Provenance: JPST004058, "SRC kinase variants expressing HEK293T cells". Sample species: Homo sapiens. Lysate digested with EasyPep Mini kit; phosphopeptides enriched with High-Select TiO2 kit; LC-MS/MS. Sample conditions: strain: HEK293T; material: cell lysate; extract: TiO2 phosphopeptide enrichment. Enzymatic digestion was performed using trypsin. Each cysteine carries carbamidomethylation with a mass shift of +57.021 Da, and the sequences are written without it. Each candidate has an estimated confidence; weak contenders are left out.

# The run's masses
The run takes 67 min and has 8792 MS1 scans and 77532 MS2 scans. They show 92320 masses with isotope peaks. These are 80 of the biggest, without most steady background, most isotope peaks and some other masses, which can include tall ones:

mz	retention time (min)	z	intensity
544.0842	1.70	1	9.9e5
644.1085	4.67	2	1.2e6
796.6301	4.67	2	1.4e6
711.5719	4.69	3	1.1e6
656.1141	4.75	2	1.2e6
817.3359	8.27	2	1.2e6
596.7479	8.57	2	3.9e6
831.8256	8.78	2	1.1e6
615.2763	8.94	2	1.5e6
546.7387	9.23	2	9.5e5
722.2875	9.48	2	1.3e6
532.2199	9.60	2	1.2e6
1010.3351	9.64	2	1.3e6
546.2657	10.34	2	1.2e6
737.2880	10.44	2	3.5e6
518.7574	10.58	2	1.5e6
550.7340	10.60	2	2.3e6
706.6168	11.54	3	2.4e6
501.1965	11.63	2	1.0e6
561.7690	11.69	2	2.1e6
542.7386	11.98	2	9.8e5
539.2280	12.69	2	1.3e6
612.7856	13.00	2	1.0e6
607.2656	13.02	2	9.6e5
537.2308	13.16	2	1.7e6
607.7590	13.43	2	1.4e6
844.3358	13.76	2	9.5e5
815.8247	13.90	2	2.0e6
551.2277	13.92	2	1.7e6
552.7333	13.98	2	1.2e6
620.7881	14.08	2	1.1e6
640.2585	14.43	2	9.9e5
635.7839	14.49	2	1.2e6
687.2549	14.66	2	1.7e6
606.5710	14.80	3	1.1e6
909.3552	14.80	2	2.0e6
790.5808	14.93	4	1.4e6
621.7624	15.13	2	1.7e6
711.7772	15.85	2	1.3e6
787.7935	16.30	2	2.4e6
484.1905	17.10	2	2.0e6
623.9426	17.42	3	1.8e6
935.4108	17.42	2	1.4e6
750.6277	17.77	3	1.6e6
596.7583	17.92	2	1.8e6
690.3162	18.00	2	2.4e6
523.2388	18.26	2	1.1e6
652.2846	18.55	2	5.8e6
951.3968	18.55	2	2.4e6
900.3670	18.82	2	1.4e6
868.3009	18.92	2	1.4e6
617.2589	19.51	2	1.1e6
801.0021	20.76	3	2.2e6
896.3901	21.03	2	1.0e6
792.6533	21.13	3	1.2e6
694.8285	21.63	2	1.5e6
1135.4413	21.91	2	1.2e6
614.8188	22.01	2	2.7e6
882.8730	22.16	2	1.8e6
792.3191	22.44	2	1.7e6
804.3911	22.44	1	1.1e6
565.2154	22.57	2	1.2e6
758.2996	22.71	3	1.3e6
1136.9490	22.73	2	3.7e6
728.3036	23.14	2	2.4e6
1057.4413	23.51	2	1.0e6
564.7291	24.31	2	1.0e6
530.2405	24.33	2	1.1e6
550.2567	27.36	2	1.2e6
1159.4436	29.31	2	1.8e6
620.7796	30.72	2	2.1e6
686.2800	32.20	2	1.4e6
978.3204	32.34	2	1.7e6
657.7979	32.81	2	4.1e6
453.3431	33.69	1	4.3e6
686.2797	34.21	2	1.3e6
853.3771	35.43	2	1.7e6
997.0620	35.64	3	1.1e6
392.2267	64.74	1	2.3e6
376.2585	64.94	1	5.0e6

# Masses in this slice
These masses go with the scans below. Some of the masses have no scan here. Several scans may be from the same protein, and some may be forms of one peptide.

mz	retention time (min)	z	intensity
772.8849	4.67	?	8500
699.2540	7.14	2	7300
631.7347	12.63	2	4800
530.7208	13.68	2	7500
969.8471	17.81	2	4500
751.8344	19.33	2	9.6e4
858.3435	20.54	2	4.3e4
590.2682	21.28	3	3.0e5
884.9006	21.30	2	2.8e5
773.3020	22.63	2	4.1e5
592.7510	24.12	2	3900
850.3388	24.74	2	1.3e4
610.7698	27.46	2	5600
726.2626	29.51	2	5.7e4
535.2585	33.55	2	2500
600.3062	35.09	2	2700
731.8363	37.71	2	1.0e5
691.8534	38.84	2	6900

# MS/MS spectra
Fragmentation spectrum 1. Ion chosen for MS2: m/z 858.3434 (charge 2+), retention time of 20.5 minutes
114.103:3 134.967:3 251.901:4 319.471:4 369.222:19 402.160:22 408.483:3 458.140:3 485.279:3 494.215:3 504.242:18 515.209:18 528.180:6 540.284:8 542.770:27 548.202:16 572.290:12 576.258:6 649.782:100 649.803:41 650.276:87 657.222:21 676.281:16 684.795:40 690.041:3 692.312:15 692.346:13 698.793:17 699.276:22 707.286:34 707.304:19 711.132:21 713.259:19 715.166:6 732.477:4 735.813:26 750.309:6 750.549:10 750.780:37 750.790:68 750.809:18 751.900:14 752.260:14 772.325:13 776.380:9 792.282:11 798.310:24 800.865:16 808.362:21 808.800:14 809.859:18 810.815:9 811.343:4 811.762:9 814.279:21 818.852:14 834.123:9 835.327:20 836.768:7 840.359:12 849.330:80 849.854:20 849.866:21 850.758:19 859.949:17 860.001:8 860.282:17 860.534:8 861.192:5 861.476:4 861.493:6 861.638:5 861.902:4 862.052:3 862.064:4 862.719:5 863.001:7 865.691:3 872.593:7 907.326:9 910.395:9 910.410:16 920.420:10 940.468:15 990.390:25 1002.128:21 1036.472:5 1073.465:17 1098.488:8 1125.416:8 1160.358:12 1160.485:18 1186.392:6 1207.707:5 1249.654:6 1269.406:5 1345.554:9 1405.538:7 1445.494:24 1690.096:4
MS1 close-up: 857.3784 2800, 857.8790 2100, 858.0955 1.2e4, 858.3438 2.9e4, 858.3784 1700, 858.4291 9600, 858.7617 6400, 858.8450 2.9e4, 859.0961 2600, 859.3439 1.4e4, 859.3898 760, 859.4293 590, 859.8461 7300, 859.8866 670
Top candidate: TNPY(ph)SYAM(ox)STEEAR, strong, 90%
Source protein: Baculoviral IAP repeat-containing protein 2 (BIRC2, Q13490)
Peaks accounted for: [(504.242, "y4"), (692.312, "y6"), (750.790, "y12^2"), (849.330, "parent-18^2"), (860.282, "b7-17"), (910.395, "y8"), (1073.465, "y9"), (1160.485, "y10")]

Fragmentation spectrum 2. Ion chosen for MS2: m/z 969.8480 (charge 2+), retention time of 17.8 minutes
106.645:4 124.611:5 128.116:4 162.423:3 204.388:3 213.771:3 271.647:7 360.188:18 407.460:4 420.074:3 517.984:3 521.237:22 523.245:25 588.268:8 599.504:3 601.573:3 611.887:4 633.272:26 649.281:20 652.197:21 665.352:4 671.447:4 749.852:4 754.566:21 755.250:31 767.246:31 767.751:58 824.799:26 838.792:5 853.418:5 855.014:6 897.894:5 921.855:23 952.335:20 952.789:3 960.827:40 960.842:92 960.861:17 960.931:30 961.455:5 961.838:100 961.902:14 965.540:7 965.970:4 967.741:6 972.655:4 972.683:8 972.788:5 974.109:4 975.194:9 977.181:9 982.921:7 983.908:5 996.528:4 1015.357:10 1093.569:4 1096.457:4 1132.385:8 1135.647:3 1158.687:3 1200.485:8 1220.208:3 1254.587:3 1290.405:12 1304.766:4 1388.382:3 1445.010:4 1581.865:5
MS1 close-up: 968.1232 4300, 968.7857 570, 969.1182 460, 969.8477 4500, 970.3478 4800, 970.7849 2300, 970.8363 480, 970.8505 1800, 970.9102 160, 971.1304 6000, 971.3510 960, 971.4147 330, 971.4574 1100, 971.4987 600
Top candidate: EYINECDSDY(ph)HEER, weak, 50% / EYINECDS(ph)DYHEER, very weak, 10%
Source protein: Ubiquitin carboxyl-terminal hydrolase 9X (USP9X, Q93008), if the peptide is right
Fragments explained for the leading candidate: [(649.281, "b5"), (767.246, "y11^2"), (960.842, "parent-18^2"), (1015.357, "y7"), (1290.405, "y9")]

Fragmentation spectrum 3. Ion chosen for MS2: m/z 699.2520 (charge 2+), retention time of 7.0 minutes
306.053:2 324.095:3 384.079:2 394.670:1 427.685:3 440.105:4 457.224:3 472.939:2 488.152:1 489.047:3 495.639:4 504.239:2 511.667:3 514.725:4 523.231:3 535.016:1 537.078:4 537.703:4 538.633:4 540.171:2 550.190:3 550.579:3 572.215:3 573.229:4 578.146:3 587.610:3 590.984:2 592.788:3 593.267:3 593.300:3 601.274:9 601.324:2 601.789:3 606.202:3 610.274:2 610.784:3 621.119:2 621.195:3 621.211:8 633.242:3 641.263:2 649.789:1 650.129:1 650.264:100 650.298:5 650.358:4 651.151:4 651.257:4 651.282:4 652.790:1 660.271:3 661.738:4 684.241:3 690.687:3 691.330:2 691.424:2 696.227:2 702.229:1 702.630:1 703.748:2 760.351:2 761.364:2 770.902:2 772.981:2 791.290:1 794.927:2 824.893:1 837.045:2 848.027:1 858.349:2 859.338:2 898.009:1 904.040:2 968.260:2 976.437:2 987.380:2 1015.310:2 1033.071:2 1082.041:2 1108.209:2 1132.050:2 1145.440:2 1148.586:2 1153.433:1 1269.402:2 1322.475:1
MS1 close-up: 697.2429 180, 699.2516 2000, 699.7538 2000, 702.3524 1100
Top candidate: GVS(ph)SES(ph)SGDREK, moderate, 75% / GVS(ph)SESS(ph)GDREK, very weak, 25%
Source protein: Splicing factor 3B subunit 2 (SF3B2, Q13435)
Fragments explained for the leading candidate: [(324.095, "b3"), (384.079, "internal S(ph)SE"), (537.703, "y9^2"), (540.171, "b5"), (572.215, "y10-98^2"), (621.211, "y10^2"), (650.264, "parent-98^2"), (661.738, "y11-18^2"), (691.330, "y6"), (696.227, "b7-98"), (760.351, "y7-98"), (858.349, "y7"), (976.437, "y9-98"), (987.380, "y8"), (1153.433, "b11-98"), (1322.475, "y11-18")]

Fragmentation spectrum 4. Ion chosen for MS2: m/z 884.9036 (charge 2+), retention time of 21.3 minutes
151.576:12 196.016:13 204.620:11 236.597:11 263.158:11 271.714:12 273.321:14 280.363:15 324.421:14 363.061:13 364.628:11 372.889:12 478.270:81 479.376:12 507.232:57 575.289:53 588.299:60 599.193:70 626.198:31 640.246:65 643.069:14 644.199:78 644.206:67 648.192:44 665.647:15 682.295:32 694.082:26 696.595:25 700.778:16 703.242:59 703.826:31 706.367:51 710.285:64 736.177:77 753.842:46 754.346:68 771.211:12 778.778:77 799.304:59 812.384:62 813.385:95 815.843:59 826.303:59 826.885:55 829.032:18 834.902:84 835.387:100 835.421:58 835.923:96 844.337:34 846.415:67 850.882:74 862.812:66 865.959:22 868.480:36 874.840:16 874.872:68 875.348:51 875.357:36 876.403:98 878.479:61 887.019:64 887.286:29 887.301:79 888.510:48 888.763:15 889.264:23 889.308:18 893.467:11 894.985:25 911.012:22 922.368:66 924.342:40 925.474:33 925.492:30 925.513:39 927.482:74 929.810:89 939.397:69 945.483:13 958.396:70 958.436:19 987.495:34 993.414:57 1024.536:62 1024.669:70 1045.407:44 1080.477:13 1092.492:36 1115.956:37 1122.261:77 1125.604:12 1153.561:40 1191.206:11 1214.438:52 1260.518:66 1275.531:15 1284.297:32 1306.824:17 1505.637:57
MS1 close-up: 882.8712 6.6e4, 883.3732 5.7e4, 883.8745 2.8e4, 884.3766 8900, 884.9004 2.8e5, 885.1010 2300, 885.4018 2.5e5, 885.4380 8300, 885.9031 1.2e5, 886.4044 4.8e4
Top candidate: ASGNY(ph)ATVISHNPETK, strong, 90%
Source protein: Large ribosomal subunit protein uL2 (RPL8, P62917)
Peaks accounted for: [(588.299, "y5"), (626.198, "b6-18"), (644.206, "b6"), (812.384, "y7"), (826.303, "b8-18"), (835.923, "parent-98^2"), (844.337, "b8"), (925.474, "y8"), (939.397, "b9-18"), (1024.536, "y9"), (1125.604, "y10")]

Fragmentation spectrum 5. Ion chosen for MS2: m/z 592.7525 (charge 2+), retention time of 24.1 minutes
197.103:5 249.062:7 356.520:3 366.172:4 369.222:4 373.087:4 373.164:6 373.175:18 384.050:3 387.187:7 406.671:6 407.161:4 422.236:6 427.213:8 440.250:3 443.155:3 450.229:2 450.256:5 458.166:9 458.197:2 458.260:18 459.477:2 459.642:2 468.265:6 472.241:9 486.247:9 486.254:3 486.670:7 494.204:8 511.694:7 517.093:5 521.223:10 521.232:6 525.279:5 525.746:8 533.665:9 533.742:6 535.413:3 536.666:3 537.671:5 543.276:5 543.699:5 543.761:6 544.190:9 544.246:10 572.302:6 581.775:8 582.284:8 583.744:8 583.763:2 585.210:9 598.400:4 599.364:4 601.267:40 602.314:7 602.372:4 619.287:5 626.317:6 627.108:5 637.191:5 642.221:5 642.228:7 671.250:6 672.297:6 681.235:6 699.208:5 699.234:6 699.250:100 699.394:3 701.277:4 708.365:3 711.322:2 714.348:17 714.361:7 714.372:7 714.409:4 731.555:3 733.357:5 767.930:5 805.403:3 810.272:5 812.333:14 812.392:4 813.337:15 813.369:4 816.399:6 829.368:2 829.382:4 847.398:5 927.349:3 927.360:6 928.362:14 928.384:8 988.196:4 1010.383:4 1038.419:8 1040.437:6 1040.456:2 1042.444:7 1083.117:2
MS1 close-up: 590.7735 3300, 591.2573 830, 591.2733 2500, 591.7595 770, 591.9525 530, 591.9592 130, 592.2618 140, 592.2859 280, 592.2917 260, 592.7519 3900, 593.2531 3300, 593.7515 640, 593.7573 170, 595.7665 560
Top candidate: GSLDLGGDS(ph)AGR, very strong, 99%
Source protein: Heterogeneous nuclear ribonucleoprotein U (HNRNPU, Q00839)
Peaks accounted for: [(373.175, "b4"), (406.671, "y8^2"), (458.260, "a5"), (486.254, "b5"), (543.276, "b6"), (543.761, "parent-98^2"), (544.246, "y6-98"), (582.284, "b7-18"), (583.744, "parent-18^2"), (585.210, "y5"), (601.267, "y7-98"), (642.221, "y6"), (681.235, "y7-18"), (699.250, "y7"), (714.348, "y8-98"), (812.333, "y8"), (829.382, "y9-98"), (927.360, "y9"), (1010.383, "b11"), (1040.437, "y10")]

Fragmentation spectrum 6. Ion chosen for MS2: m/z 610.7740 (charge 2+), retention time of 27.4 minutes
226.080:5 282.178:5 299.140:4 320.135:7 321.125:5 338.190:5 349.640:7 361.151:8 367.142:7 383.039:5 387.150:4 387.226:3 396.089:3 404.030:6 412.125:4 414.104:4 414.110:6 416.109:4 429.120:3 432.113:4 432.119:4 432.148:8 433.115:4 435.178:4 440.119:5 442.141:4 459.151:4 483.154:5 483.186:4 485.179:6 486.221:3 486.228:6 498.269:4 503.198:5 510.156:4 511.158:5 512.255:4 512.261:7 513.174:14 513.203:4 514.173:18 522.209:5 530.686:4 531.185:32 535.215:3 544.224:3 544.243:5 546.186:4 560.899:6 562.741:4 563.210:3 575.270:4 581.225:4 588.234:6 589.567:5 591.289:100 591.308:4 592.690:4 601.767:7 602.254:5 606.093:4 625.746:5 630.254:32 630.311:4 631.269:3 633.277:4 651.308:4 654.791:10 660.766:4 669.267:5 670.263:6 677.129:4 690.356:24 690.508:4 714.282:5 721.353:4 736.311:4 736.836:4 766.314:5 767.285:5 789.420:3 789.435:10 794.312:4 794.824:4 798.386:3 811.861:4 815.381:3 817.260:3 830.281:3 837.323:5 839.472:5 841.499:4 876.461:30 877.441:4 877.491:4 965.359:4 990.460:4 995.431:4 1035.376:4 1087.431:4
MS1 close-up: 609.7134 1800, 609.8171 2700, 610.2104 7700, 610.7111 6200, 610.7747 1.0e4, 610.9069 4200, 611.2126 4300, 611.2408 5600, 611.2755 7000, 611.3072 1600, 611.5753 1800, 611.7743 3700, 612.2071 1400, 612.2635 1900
Top candidate: TY(ph)SVVPMTSR, strong, 90%
Source protein: DNA-dependent protein kinase catalytic subunit (PRKDC, P78527)
Peaks accounted for: [(414.104, "b3-18"), (432.119, "b3"), (513.174, "b4-18"), (531.185, "b4"), (591.289, "y5"), (601.767, "parent-18^2"), (602.254, "parent-17^2"), (630.254, "b5"), (690.356, "y6"), (789.435, "y7"), (876.461, "y8")]

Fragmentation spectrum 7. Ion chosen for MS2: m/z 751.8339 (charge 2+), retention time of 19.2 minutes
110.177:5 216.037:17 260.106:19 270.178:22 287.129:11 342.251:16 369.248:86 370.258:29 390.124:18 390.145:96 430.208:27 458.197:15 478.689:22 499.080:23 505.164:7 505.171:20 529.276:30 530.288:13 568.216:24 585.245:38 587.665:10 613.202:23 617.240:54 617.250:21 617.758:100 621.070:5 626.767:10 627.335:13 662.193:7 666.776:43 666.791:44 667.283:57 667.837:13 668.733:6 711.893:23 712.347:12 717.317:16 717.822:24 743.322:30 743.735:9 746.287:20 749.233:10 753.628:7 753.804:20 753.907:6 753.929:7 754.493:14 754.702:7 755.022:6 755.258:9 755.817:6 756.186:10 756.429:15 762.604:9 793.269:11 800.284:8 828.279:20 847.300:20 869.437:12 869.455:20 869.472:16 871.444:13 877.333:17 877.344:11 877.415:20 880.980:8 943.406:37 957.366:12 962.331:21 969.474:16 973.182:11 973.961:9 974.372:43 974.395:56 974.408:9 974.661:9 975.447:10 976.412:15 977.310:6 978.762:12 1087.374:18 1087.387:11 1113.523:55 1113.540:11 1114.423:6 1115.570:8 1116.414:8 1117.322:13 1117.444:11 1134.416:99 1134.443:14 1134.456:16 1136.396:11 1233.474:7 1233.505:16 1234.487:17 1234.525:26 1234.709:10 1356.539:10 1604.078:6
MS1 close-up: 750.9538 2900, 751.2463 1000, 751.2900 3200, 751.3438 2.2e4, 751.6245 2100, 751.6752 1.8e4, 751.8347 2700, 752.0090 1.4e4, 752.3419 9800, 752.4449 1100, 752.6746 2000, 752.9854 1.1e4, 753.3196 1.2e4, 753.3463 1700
Top candidate: AVVVCPKDEDY(ph)K, very strong, 99%
Source protein: Heterogeneous nuclear ribonucleoprotein U (HNRNPU, Q00839)
Peaks accounted for: [(270.178, "b3"), (369.248, "b4"), (390.145, "y2"), (478.689, "y7-18^2"), (505.171, "y3"), (529.276, "b5"), (617.250, "y9^2"), (666.776, "y10^2"), (667.283, "y10^2+i"), (743.322, "parent-17^2"), (749.233, "y5"), (828.279, "internal PKDEDY(ph)"), (869.455, "b8"), (877.333, "y6"), (957.366, "y7-17"), (974.395, "y7"), (1113.523, "b10"), (1116.414, "y8-18"), (1134.416, "y8"), (1233.474, "y9"), (1356.539, "b11")]

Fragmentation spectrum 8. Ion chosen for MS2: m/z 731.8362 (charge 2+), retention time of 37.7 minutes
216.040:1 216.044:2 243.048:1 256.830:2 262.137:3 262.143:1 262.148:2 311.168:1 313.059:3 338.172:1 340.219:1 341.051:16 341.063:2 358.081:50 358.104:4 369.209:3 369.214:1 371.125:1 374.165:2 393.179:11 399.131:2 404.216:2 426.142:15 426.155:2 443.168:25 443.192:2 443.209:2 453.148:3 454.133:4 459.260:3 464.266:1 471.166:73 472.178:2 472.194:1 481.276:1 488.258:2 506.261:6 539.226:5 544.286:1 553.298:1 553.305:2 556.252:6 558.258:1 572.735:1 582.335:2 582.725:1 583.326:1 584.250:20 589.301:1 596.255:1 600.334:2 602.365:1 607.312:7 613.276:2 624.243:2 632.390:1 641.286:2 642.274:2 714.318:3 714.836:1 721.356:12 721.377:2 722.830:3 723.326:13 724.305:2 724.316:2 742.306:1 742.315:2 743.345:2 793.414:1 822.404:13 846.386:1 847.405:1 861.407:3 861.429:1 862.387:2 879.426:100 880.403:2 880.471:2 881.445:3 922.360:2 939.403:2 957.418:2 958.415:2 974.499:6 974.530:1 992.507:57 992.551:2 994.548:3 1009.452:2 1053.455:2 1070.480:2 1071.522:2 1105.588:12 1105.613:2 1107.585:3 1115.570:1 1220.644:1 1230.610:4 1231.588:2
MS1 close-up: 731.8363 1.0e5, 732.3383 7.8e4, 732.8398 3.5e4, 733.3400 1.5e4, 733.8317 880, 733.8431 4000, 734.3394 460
Top candidate: Y(ph)NILGTNTIMDK, very strong, 99%
Source protein: Heterogeneous nuclear ribonucleoprotein U (HNRNPU, Q00839)
Peaks accounted for: [(216.044, "a1"), (262.137, "y2"), (341.051, "b2-17"), (358.081, "b2"), (374.165, "internal GTNT"), (393.179, "y3"), (443.168, "a3"), (453.148, "b3-18"), (454.133, "b3-17"), (471.166, "b3"), (488.258, "y4-18"), (506.261, "y4"), (544.286, "y10-18^2"), (553.298, "y10^2"), (556.252, "a4"), (584.250, "b4"), (589.301, "y5-18"), (607.312, "y5"), (624.243, "b5-17"), (714.318, "a6"), (721.356, "y6"), (722.830, "parent-18^2"), (723.326, "parent-17^2"), (724.305, "b6-18"), (742.315, "b6"), (822.404, "y7"), (861.407, "y8-18"), (862.387, "y8-17"), (879.426, "y8"), (939.403, "b8-18"), (957.418, "b8"), (958.415, "b8+i"), (974.499, "y9-18"), (992.507, "y9"), (1053.455, "b9-17"), (1070.480, "b9"), (1105.588, "y10")]

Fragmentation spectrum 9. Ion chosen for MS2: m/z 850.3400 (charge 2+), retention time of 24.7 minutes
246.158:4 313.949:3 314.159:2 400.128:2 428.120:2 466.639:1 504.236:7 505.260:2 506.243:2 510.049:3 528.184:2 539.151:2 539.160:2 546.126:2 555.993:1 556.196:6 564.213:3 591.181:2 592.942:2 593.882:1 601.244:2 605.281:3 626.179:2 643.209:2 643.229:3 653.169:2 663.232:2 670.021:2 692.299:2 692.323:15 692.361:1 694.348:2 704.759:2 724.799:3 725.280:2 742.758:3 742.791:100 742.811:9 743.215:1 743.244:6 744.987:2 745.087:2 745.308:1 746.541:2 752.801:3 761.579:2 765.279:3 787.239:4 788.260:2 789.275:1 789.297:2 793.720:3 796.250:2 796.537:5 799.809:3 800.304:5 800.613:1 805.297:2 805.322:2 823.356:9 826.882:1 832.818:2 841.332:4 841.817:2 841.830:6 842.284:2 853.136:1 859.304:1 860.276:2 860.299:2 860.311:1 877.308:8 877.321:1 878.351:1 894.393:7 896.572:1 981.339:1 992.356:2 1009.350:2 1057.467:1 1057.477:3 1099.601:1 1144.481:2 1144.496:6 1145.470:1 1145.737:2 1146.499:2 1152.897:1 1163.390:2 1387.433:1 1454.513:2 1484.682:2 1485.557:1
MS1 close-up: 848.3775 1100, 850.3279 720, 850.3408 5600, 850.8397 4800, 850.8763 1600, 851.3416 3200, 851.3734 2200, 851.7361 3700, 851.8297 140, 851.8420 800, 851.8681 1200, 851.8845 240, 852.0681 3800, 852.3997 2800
Compared with scan 1, this peptide measures about 16.01 Da lighter. Recurring here: scan 1's y4 and y6. Moved by the same mass, divided by the ion's charge: scan 1's y8 to 894.393, y9 to 1057.467, y10 to 1144.496, y12^2 to 742.791.
Top candidate: TNPY(ph)SYAMSTEEAR, very strong, 99%
Source protein: Baculoviral IAP repeat-containing protein 2 (BIRC2, Q13490)
Peaks accounted for: [(246.158, "y2"), (428.120, "internal PY(ph)S"), (504.236, "y4"), (539.151, "b4-17"), (591.181, "internal PY(ph)SY"), (605.281, "y5"), (626.179, "b5-17"), (643.209, "b5"), (692.323, "y6"), (742.791, "y12^2"), (788.260, "b6-18"), (799.809, "y13^2"), (800.304, "y13^2+i"), (823.356, "y7"), (841.332, "parent-18^2"), (841.830, "parent-17^2"), (859.304, "b7-18"), (860.276, "b7-17"), (860.311, "b7-18+i"), (877.308, "b7"), (894.393, "y8"), (1057.467, "y9"), (1144.496, "y10"), (1454.513, "b12")]

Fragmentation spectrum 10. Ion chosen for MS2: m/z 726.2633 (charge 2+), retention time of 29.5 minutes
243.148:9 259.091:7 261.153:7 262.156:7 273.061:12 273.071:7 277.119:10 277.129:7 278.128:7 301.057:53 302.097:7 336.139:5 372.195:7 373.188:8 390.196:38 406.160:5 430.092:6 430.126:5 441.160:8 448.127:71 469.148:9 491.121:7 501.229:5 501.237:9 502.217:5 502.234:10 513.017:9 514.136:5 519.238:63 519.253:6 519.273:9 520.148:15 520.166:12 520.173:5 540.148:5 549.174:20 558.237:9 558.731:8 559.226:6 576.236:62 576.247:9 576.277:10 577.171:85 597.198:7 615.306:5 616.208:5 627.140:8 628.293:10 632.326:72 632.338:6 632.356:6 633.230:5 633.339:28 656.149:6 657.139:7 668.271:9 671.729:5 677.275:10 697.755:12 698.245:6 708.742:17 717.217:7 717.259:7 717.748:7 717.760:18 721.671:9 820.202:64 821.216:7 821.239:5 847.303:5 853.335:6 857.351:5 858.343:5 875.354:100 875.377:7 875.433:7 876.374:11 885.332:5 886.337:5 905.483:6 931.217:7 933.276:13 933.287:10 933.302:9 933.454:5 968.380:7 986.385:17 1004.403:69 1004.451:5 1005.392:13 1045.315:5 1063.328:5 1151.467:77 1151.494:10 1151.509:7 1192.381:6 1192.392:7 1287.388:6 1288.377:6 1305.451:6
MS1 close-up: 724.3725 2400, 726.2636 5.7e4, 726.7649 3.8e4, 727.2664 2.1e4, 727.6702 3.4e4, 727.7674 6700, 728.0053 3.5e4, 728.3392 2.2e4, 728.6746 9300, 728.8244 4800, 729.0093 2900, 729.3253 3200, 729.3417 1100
Top candidate: GY(ph)FEY(ph)IEENK, very strong, 99%
Source protein: Heterogeneous nuclear ribonucleoprotein U (HNRNPU, Q00839)
Peaks accounted for: [(259.091, "internal EE"), (261.153, "y2"), (273.061, "a2"), (277.119, "internal FE"), (301.057, "b2"), (372.195, "y3-18"), (390.196, "y3"), (448.127, "b3"), (501.229, "y4-18"), (502.217, "y4-17"), (519.238, "y4"), (520.148, "internal Y(ph)FE"), (549.174, "a4"), (576.236, "y8^2"), (577.171, "b4"), (615.306, "y5-17"), (632.326, "y5"), (633.230, "internal FEY(ph)I"), (677.275, "parent-98^2"), (697.755, "y9^2"), (717.259, "parent-18^2"), (717.748, "parent-17^2"), (820.202, "b5"), (857.351, "y6-18"), (858.343, "y6-17"), (875.354, "y6"), (933.287, "b6"), (986.385, "y7-18"), (1004.403, "y7"), (1151.467, "y8"), (1287.388, "b9-18"), (1288.377, "b9-17")]

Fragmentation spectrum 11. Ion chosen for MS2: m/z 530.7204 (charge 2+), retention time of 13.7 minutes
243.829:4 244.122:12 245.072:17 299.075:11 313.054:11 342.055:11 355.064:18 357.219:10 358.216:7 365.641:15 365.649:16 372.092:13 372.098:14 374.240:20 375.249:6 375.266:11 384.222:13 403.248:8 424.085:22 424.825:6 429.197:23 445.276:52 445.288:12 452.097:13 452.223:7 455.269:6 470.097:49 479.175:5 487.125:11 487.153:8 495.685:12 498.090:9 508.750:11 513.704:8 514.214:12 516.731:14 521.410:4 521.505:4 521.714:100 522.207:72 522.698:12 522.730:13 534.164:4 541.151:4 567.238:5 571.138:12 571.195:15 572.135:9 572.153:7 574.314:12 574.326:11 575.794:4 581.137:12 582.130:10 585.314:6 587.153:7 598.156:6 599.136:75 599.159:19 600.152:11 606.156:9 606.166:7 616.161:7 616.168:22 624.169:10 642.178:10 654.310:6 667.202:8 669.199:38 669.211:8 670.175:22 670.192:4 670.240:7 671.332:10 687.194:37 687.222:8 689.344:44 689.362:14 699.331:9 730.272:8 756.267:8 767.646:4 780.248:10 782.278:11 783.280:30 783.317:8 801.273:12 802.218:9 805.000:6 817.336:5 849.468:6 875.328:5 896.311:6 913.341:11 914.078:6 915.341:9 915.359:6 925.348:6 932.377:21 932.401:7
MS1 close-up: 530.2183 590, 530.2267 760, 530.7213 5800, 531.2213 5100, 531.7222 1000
Top candidate: QY(ph)DEALNK, very strong, 99%
Source protein: DNA-dependent protein kinase catalytic subunit (PRKDC, P78527)
Peaks accounted for: [(355.064, "b2-17"), (357.219, "y3-17"), (372.098, "b2"), (374.240, "y3"), (429.197, "internal DEAL"), (445.276, "y4"), (470.097, "b3-17"), (487.125, "b3"), (521.714, "parent-18^2"), (522.207, "parent-17^2"), (574.314, "y5"), (598.156, "b4-18"), (599.136, "b4-17"), (616.168, "b4"), (669.199, "b5-18"), (670.175, "b5-17"), (671.332, "y6-18"), (687.194, "b5"), (689.344, "y6"), (782.278, "b6-18"), (896.311, "b7-18"), (915.341, "y7-17"), (932.377, "y7")]

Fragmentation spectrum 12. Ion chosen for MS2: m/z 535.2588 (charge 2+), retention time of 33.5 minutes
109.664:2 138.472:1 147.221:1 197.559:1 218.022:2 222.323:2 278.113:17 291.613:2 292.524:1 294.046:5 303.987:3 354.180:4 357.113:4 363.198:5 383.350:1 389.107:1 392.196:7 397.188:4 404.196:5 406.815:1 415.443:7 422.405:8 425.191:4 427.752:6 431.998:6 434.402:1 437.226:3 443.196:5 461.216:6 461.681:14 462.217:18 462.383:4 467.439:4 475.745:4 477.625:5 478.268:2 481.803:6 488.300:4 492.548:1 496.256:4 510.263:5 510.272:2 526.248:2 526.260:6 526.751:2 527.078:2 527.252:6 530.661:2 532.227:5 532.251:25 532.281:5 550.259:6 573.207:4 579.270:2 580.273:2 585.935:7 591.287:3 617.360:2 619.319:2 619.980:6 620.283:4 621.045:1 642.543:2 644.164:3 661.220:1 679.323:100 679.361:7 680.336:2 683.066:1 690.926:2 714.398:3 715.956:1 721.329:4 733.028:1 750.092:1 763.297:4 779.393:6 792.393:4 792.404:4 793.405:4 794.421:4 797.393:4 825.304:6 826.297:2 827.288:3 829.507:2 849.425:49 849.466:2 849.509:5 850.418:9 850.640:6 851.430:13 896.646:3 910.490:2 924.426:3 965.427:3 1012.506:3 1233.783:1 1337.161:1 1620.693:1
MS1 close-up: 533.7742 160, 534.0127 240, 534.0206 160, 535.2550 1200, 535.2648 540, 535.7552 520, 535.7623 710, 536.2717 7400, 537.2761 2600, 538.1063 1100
Top candidate: GYGLFAGPCK, very strong, 99%
Source protein: DNA-dependent protein kinase catalytic subunit (PRKDC, P78527)
Peaks accounted for: [(278.113, "b3"), (404.196, "y3"), (461.216, "y4"), (526.260, "parent-18^2"), (526.751, "parent-17^2"), (532.251, "y5"), (591.287, "b6-18"), (679.323, "y6"), (792.404, "y7"), (849.425, "y8")]

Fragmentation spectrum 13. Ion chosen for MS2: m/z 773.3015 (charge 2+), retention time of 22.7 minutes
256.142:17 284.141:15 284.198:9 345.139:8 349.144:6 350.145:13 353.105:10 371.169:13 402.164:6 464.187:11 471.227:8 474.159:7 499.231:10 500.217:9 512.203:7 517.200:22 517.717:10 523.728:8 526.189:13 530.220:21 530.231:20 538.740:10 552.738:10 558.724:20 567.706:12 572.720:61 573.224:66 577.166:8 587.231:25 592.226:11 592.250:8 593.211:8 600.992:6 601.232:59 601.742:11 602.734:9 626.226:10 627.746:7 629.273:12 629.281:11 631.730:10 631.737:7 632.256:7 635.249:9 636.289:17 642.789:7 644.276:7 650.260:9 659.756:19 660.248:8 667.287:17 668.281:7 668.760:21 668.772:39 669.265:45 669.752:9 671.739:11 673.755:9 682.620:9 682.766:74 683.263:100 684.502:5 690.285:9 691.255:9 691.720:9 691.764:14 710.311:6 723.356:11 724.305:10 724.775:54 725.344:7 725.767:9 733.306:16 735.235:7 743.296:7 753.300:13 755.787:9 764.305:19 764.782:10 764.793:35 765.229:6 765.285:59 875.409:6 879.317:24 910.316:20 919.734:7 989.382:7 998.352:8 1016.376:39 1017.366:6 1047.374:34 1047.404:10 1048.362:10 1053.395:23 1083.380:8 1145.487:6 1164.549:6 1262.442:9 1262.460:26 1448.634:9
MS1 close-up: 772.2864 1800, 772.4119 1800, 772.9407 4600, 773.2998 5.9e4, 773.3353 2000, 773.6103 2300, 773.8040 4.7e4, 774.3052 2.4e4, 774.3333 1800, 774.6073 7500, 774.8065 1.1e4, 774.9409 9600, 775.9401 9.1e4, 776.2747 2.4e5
Top candidate: PWSQHY(ph)HQGYY, very strong, 99%
Source protein: Heterogeneous nuclear ribonucleoprotein U (HNRNPU, Q00839)
Peaks accounted for: [(256.142, "a2"), (284.141, "b2"), (345.139, "y2"), (371.169, "b3"), (402.164, "y3"), (499.231, "b4"), (530.220, "y4"), (572.720, "b8^2"), (573.224, "b8^2+i"), (592.226, "b9-18^2"), (601.232, "b9^2"), (631.737, "y9^2"), (636.289, "b5"), (650.260, "y5-17"), (667.287, "y5"), (673.755, "b10-18^2"), (682.766, "b10^2"), (683.263, "b10^2+i"), (724.305, "parent-98^2"), (724.775, "y10^2"), (764.305, "parent-18^2"), (764.793, "parent-17^2"), (879.317, "b6"), (910.316, "y6"), (998.352, "b7-18"), (1016.376, "b7"), (1047.374, "y7"), (1262.460, "y9")]

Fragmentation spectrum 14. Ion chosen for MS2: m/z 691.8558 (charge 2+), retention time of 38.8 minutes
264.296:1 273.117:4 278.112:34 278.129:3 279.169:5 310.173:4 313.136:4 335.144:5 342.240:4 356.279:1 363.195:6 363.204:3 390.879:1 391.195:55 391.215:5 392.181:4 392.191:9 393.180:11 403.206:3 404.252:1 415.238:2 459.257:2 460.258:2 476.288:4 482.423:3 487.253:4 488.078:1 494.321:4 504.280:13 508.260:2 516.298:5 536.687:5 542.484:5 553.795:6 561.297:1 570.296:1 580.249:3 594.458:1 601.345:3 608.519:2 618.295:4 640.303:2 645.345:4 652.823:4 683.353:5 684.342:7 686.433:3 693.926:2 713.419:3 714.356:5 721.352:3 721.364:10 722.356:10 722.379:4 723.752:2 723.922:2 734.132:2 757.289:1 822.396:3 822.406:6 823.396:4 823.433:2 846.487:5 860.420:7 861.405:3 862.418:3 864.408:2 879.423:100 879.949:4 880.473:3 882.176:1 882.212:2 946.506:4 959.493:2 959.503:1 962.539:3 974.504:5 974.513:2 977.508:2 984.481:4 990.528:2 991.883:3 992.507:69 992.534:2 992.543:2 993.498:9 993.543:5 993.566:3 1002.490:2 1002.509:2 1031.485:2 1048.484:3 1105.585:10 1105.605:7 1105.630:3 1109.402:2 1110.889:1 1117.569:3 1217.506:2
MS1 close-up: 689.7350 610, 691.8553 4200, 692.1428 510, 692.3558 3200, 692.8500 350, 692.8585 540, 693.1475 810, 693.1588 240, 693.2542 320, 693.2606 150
Compared with scan 8, this peptide measures about 79.96 Da lighter. The peaks in common include scan 8's y3, y6, y7, y8, y9 and y10. Shifted by that mass: that scan's b2 to 278.112, b3 to 391.195, b4 to 504.280, b9 to 990.528.
Top candidate: YNILGTNTIMDK, very strong, 99%
Source protein: Heterogeneous nuclear ribonucleoprotein U (HNRNPU, Q00839)
Peaks accounted for: [(273.117, "internal GTN"), (278.112, "b2"), (363.204, "a3"), (391.195, "b3"), (393.180, "y3"), (476.288, "a4"), (487.253, "b4-17"), (504.280, "b4"), (561.297, "b5"), (721.352, "y6"), (822.406, "y7"), (860.420, "b8-17"), (861.405, "y8-18"), (879.423, "y8"), (974.504, "y9-18"), (990.528, "b9"), (992.507, "y9"), (1105.585, "y10")]

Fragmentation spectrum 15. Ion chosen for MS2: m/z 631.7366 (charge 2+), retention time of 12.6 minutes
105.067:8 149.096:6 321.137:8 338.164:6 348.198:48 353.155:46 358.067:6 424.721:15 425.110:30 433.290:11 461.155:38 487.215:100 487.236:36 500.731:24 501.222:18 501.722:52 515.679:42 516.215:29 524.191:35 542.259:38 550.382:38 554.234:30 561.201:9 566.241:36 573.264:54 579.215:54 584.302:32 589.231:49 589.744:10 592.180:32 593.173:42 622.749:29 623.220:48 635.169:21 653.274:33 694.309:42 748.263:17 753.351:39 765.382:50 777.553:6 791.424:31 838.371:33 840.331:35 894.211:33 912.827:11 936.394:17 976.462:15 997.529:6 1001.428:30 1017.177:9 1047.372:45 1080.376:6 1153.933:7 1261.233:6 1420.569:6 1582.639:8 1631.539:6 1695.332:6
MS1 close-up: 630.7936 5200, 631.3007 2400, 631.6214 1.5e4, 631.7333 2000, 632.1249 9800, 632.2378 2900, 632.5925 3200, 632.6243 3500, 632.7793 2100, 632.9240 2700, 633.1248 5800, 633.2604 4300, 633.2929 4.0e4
Top candidate: SQHYHQGYY(ph), very strong, 98%
Source protein: Heterogeneous nuclear ribonucleoprotein U (HNRNPU, Q00839)
Peaks accounted for: [(353.155, "b3"), (425.110, "y2"), (501.222, "b8^2"), (515.679, "y7-17^2"), (516.215, "b4"), (524.191, "y7^2"), (592.180, "y4-18"), (593.173, "y4-17"), (623.220, "parent-17^2"), (653.274, "b5"), (838.371, "b7"), (1001.428, "b8"), (1047.372, "y7")]

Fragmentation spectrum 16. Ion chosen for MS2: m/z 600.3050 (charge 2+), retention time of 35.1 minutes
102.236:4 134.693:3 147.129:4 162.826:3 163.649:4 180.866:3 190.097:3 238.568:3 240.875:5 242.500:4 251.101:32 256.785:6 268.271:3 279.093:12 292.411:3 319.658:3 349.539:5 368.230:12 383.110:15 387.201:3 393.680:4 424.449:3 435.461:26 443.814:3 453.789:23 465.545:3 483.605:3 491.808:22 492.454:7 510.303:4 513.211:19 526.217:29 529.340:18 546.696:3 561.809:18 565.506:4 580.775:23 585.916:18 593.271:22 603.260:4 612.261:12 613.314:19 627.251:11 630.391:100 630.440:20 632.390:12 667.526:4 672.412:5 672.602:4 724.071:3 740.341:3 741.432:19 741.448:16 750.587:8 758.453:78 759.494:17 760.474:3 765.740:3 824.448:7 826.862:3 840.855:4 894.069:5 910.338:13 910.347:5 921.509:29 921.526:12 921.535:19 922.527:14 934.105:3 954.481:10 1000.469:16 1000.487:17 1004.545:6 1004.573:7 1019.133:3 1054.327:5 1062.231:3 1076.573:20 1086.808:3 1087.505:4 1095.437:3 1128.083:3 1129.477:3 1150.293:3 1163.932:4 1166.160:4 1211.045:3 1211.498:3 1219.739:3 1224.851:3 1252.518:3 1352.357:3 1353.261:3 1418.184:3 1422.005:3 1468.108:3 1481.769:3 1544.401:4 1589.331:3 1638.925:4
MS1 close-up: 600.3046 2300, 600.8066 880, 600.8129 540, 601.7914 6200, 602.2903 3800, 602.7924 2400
Top candidate: DYYQTLGLAR, strong, 90%
Source protein: DnaJ homolog subfamily B member 1 (DNAJB1, P25685)
Peaks accounted for: [(251.101, "a2"), (279.093, "b2"), (529.340, "y5"), (630.391, "y6"), (741.432, "y7-17"), (758.453, "y7"), (921.509, "y8")]

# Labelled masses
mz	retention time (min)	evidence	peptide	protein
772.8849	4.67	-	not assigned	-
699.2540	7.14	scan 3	GVS(ph)SES(ph)SGDREK (site uncertain)	SF3B2
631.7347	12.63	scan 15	SQHYHQGYY(ph)	HNRNPU
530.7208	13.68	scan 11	QY(ph)DEALNK	PRKDC
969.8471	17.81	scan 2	EYINECDSDY(ph)HEER (uncertain)	USP9X, if the peptide is right
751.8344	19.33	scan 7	AVVVCPKDEDY(ph)K	HNRNPU
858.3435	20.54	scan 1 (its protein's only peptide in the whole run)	TNPY(ph)SYAM(ox)STEEAR	BIRC2 (rests on one peptide)
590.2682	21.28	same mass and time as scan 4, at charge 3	ASGNY(ph)ATVISHNPETK	RPL8
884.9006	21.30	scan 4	ASGNY(ph)ATVISHNPETK	RPL8
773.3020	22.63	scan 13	PWSQHY(ph)HQGYY	HNRNPU
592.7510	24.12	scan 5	GSLDLGGDS(ph)AGR	HNRNPU
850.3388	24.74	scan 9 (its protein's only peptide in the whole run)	TNPY(ph)SYAMSTEEAR	BIRC2 (rests on one peptide)
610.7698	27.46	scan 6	TY(ph)SVVPMTSR	PRKDC
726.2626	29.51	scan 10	GY(ph)FEY(ph)IEENK	HNRNPU
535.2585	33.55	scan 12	GYGLFAGPCK	PRKDC
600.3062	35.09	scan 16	DYYQTLGLAR	DNAJB1
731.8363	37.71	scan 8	Y(ph)NILGTNTIMDK	HNRNPU
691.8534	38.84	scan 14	YNILGTNTIMDK	HNRNPU

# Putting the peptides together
- Scans 5, 7, 8, 10, 13, 14 and 15: 6 peptides of Heterogeneous nuclear ribonucleoprotein U (HNRNPU, Q00839). These scans cover residues 58-69, 256-265, 525-536, 603-614 and 815-825 of its 825 residues.
- Scans 6, 11 and 12: 3 peptides of DNA-dependent protein kinase catalytic subunit (PRKDC, P78527). These scans cover residues 365-374, 2971-2978 and 3790-3799 of its 4128 residues.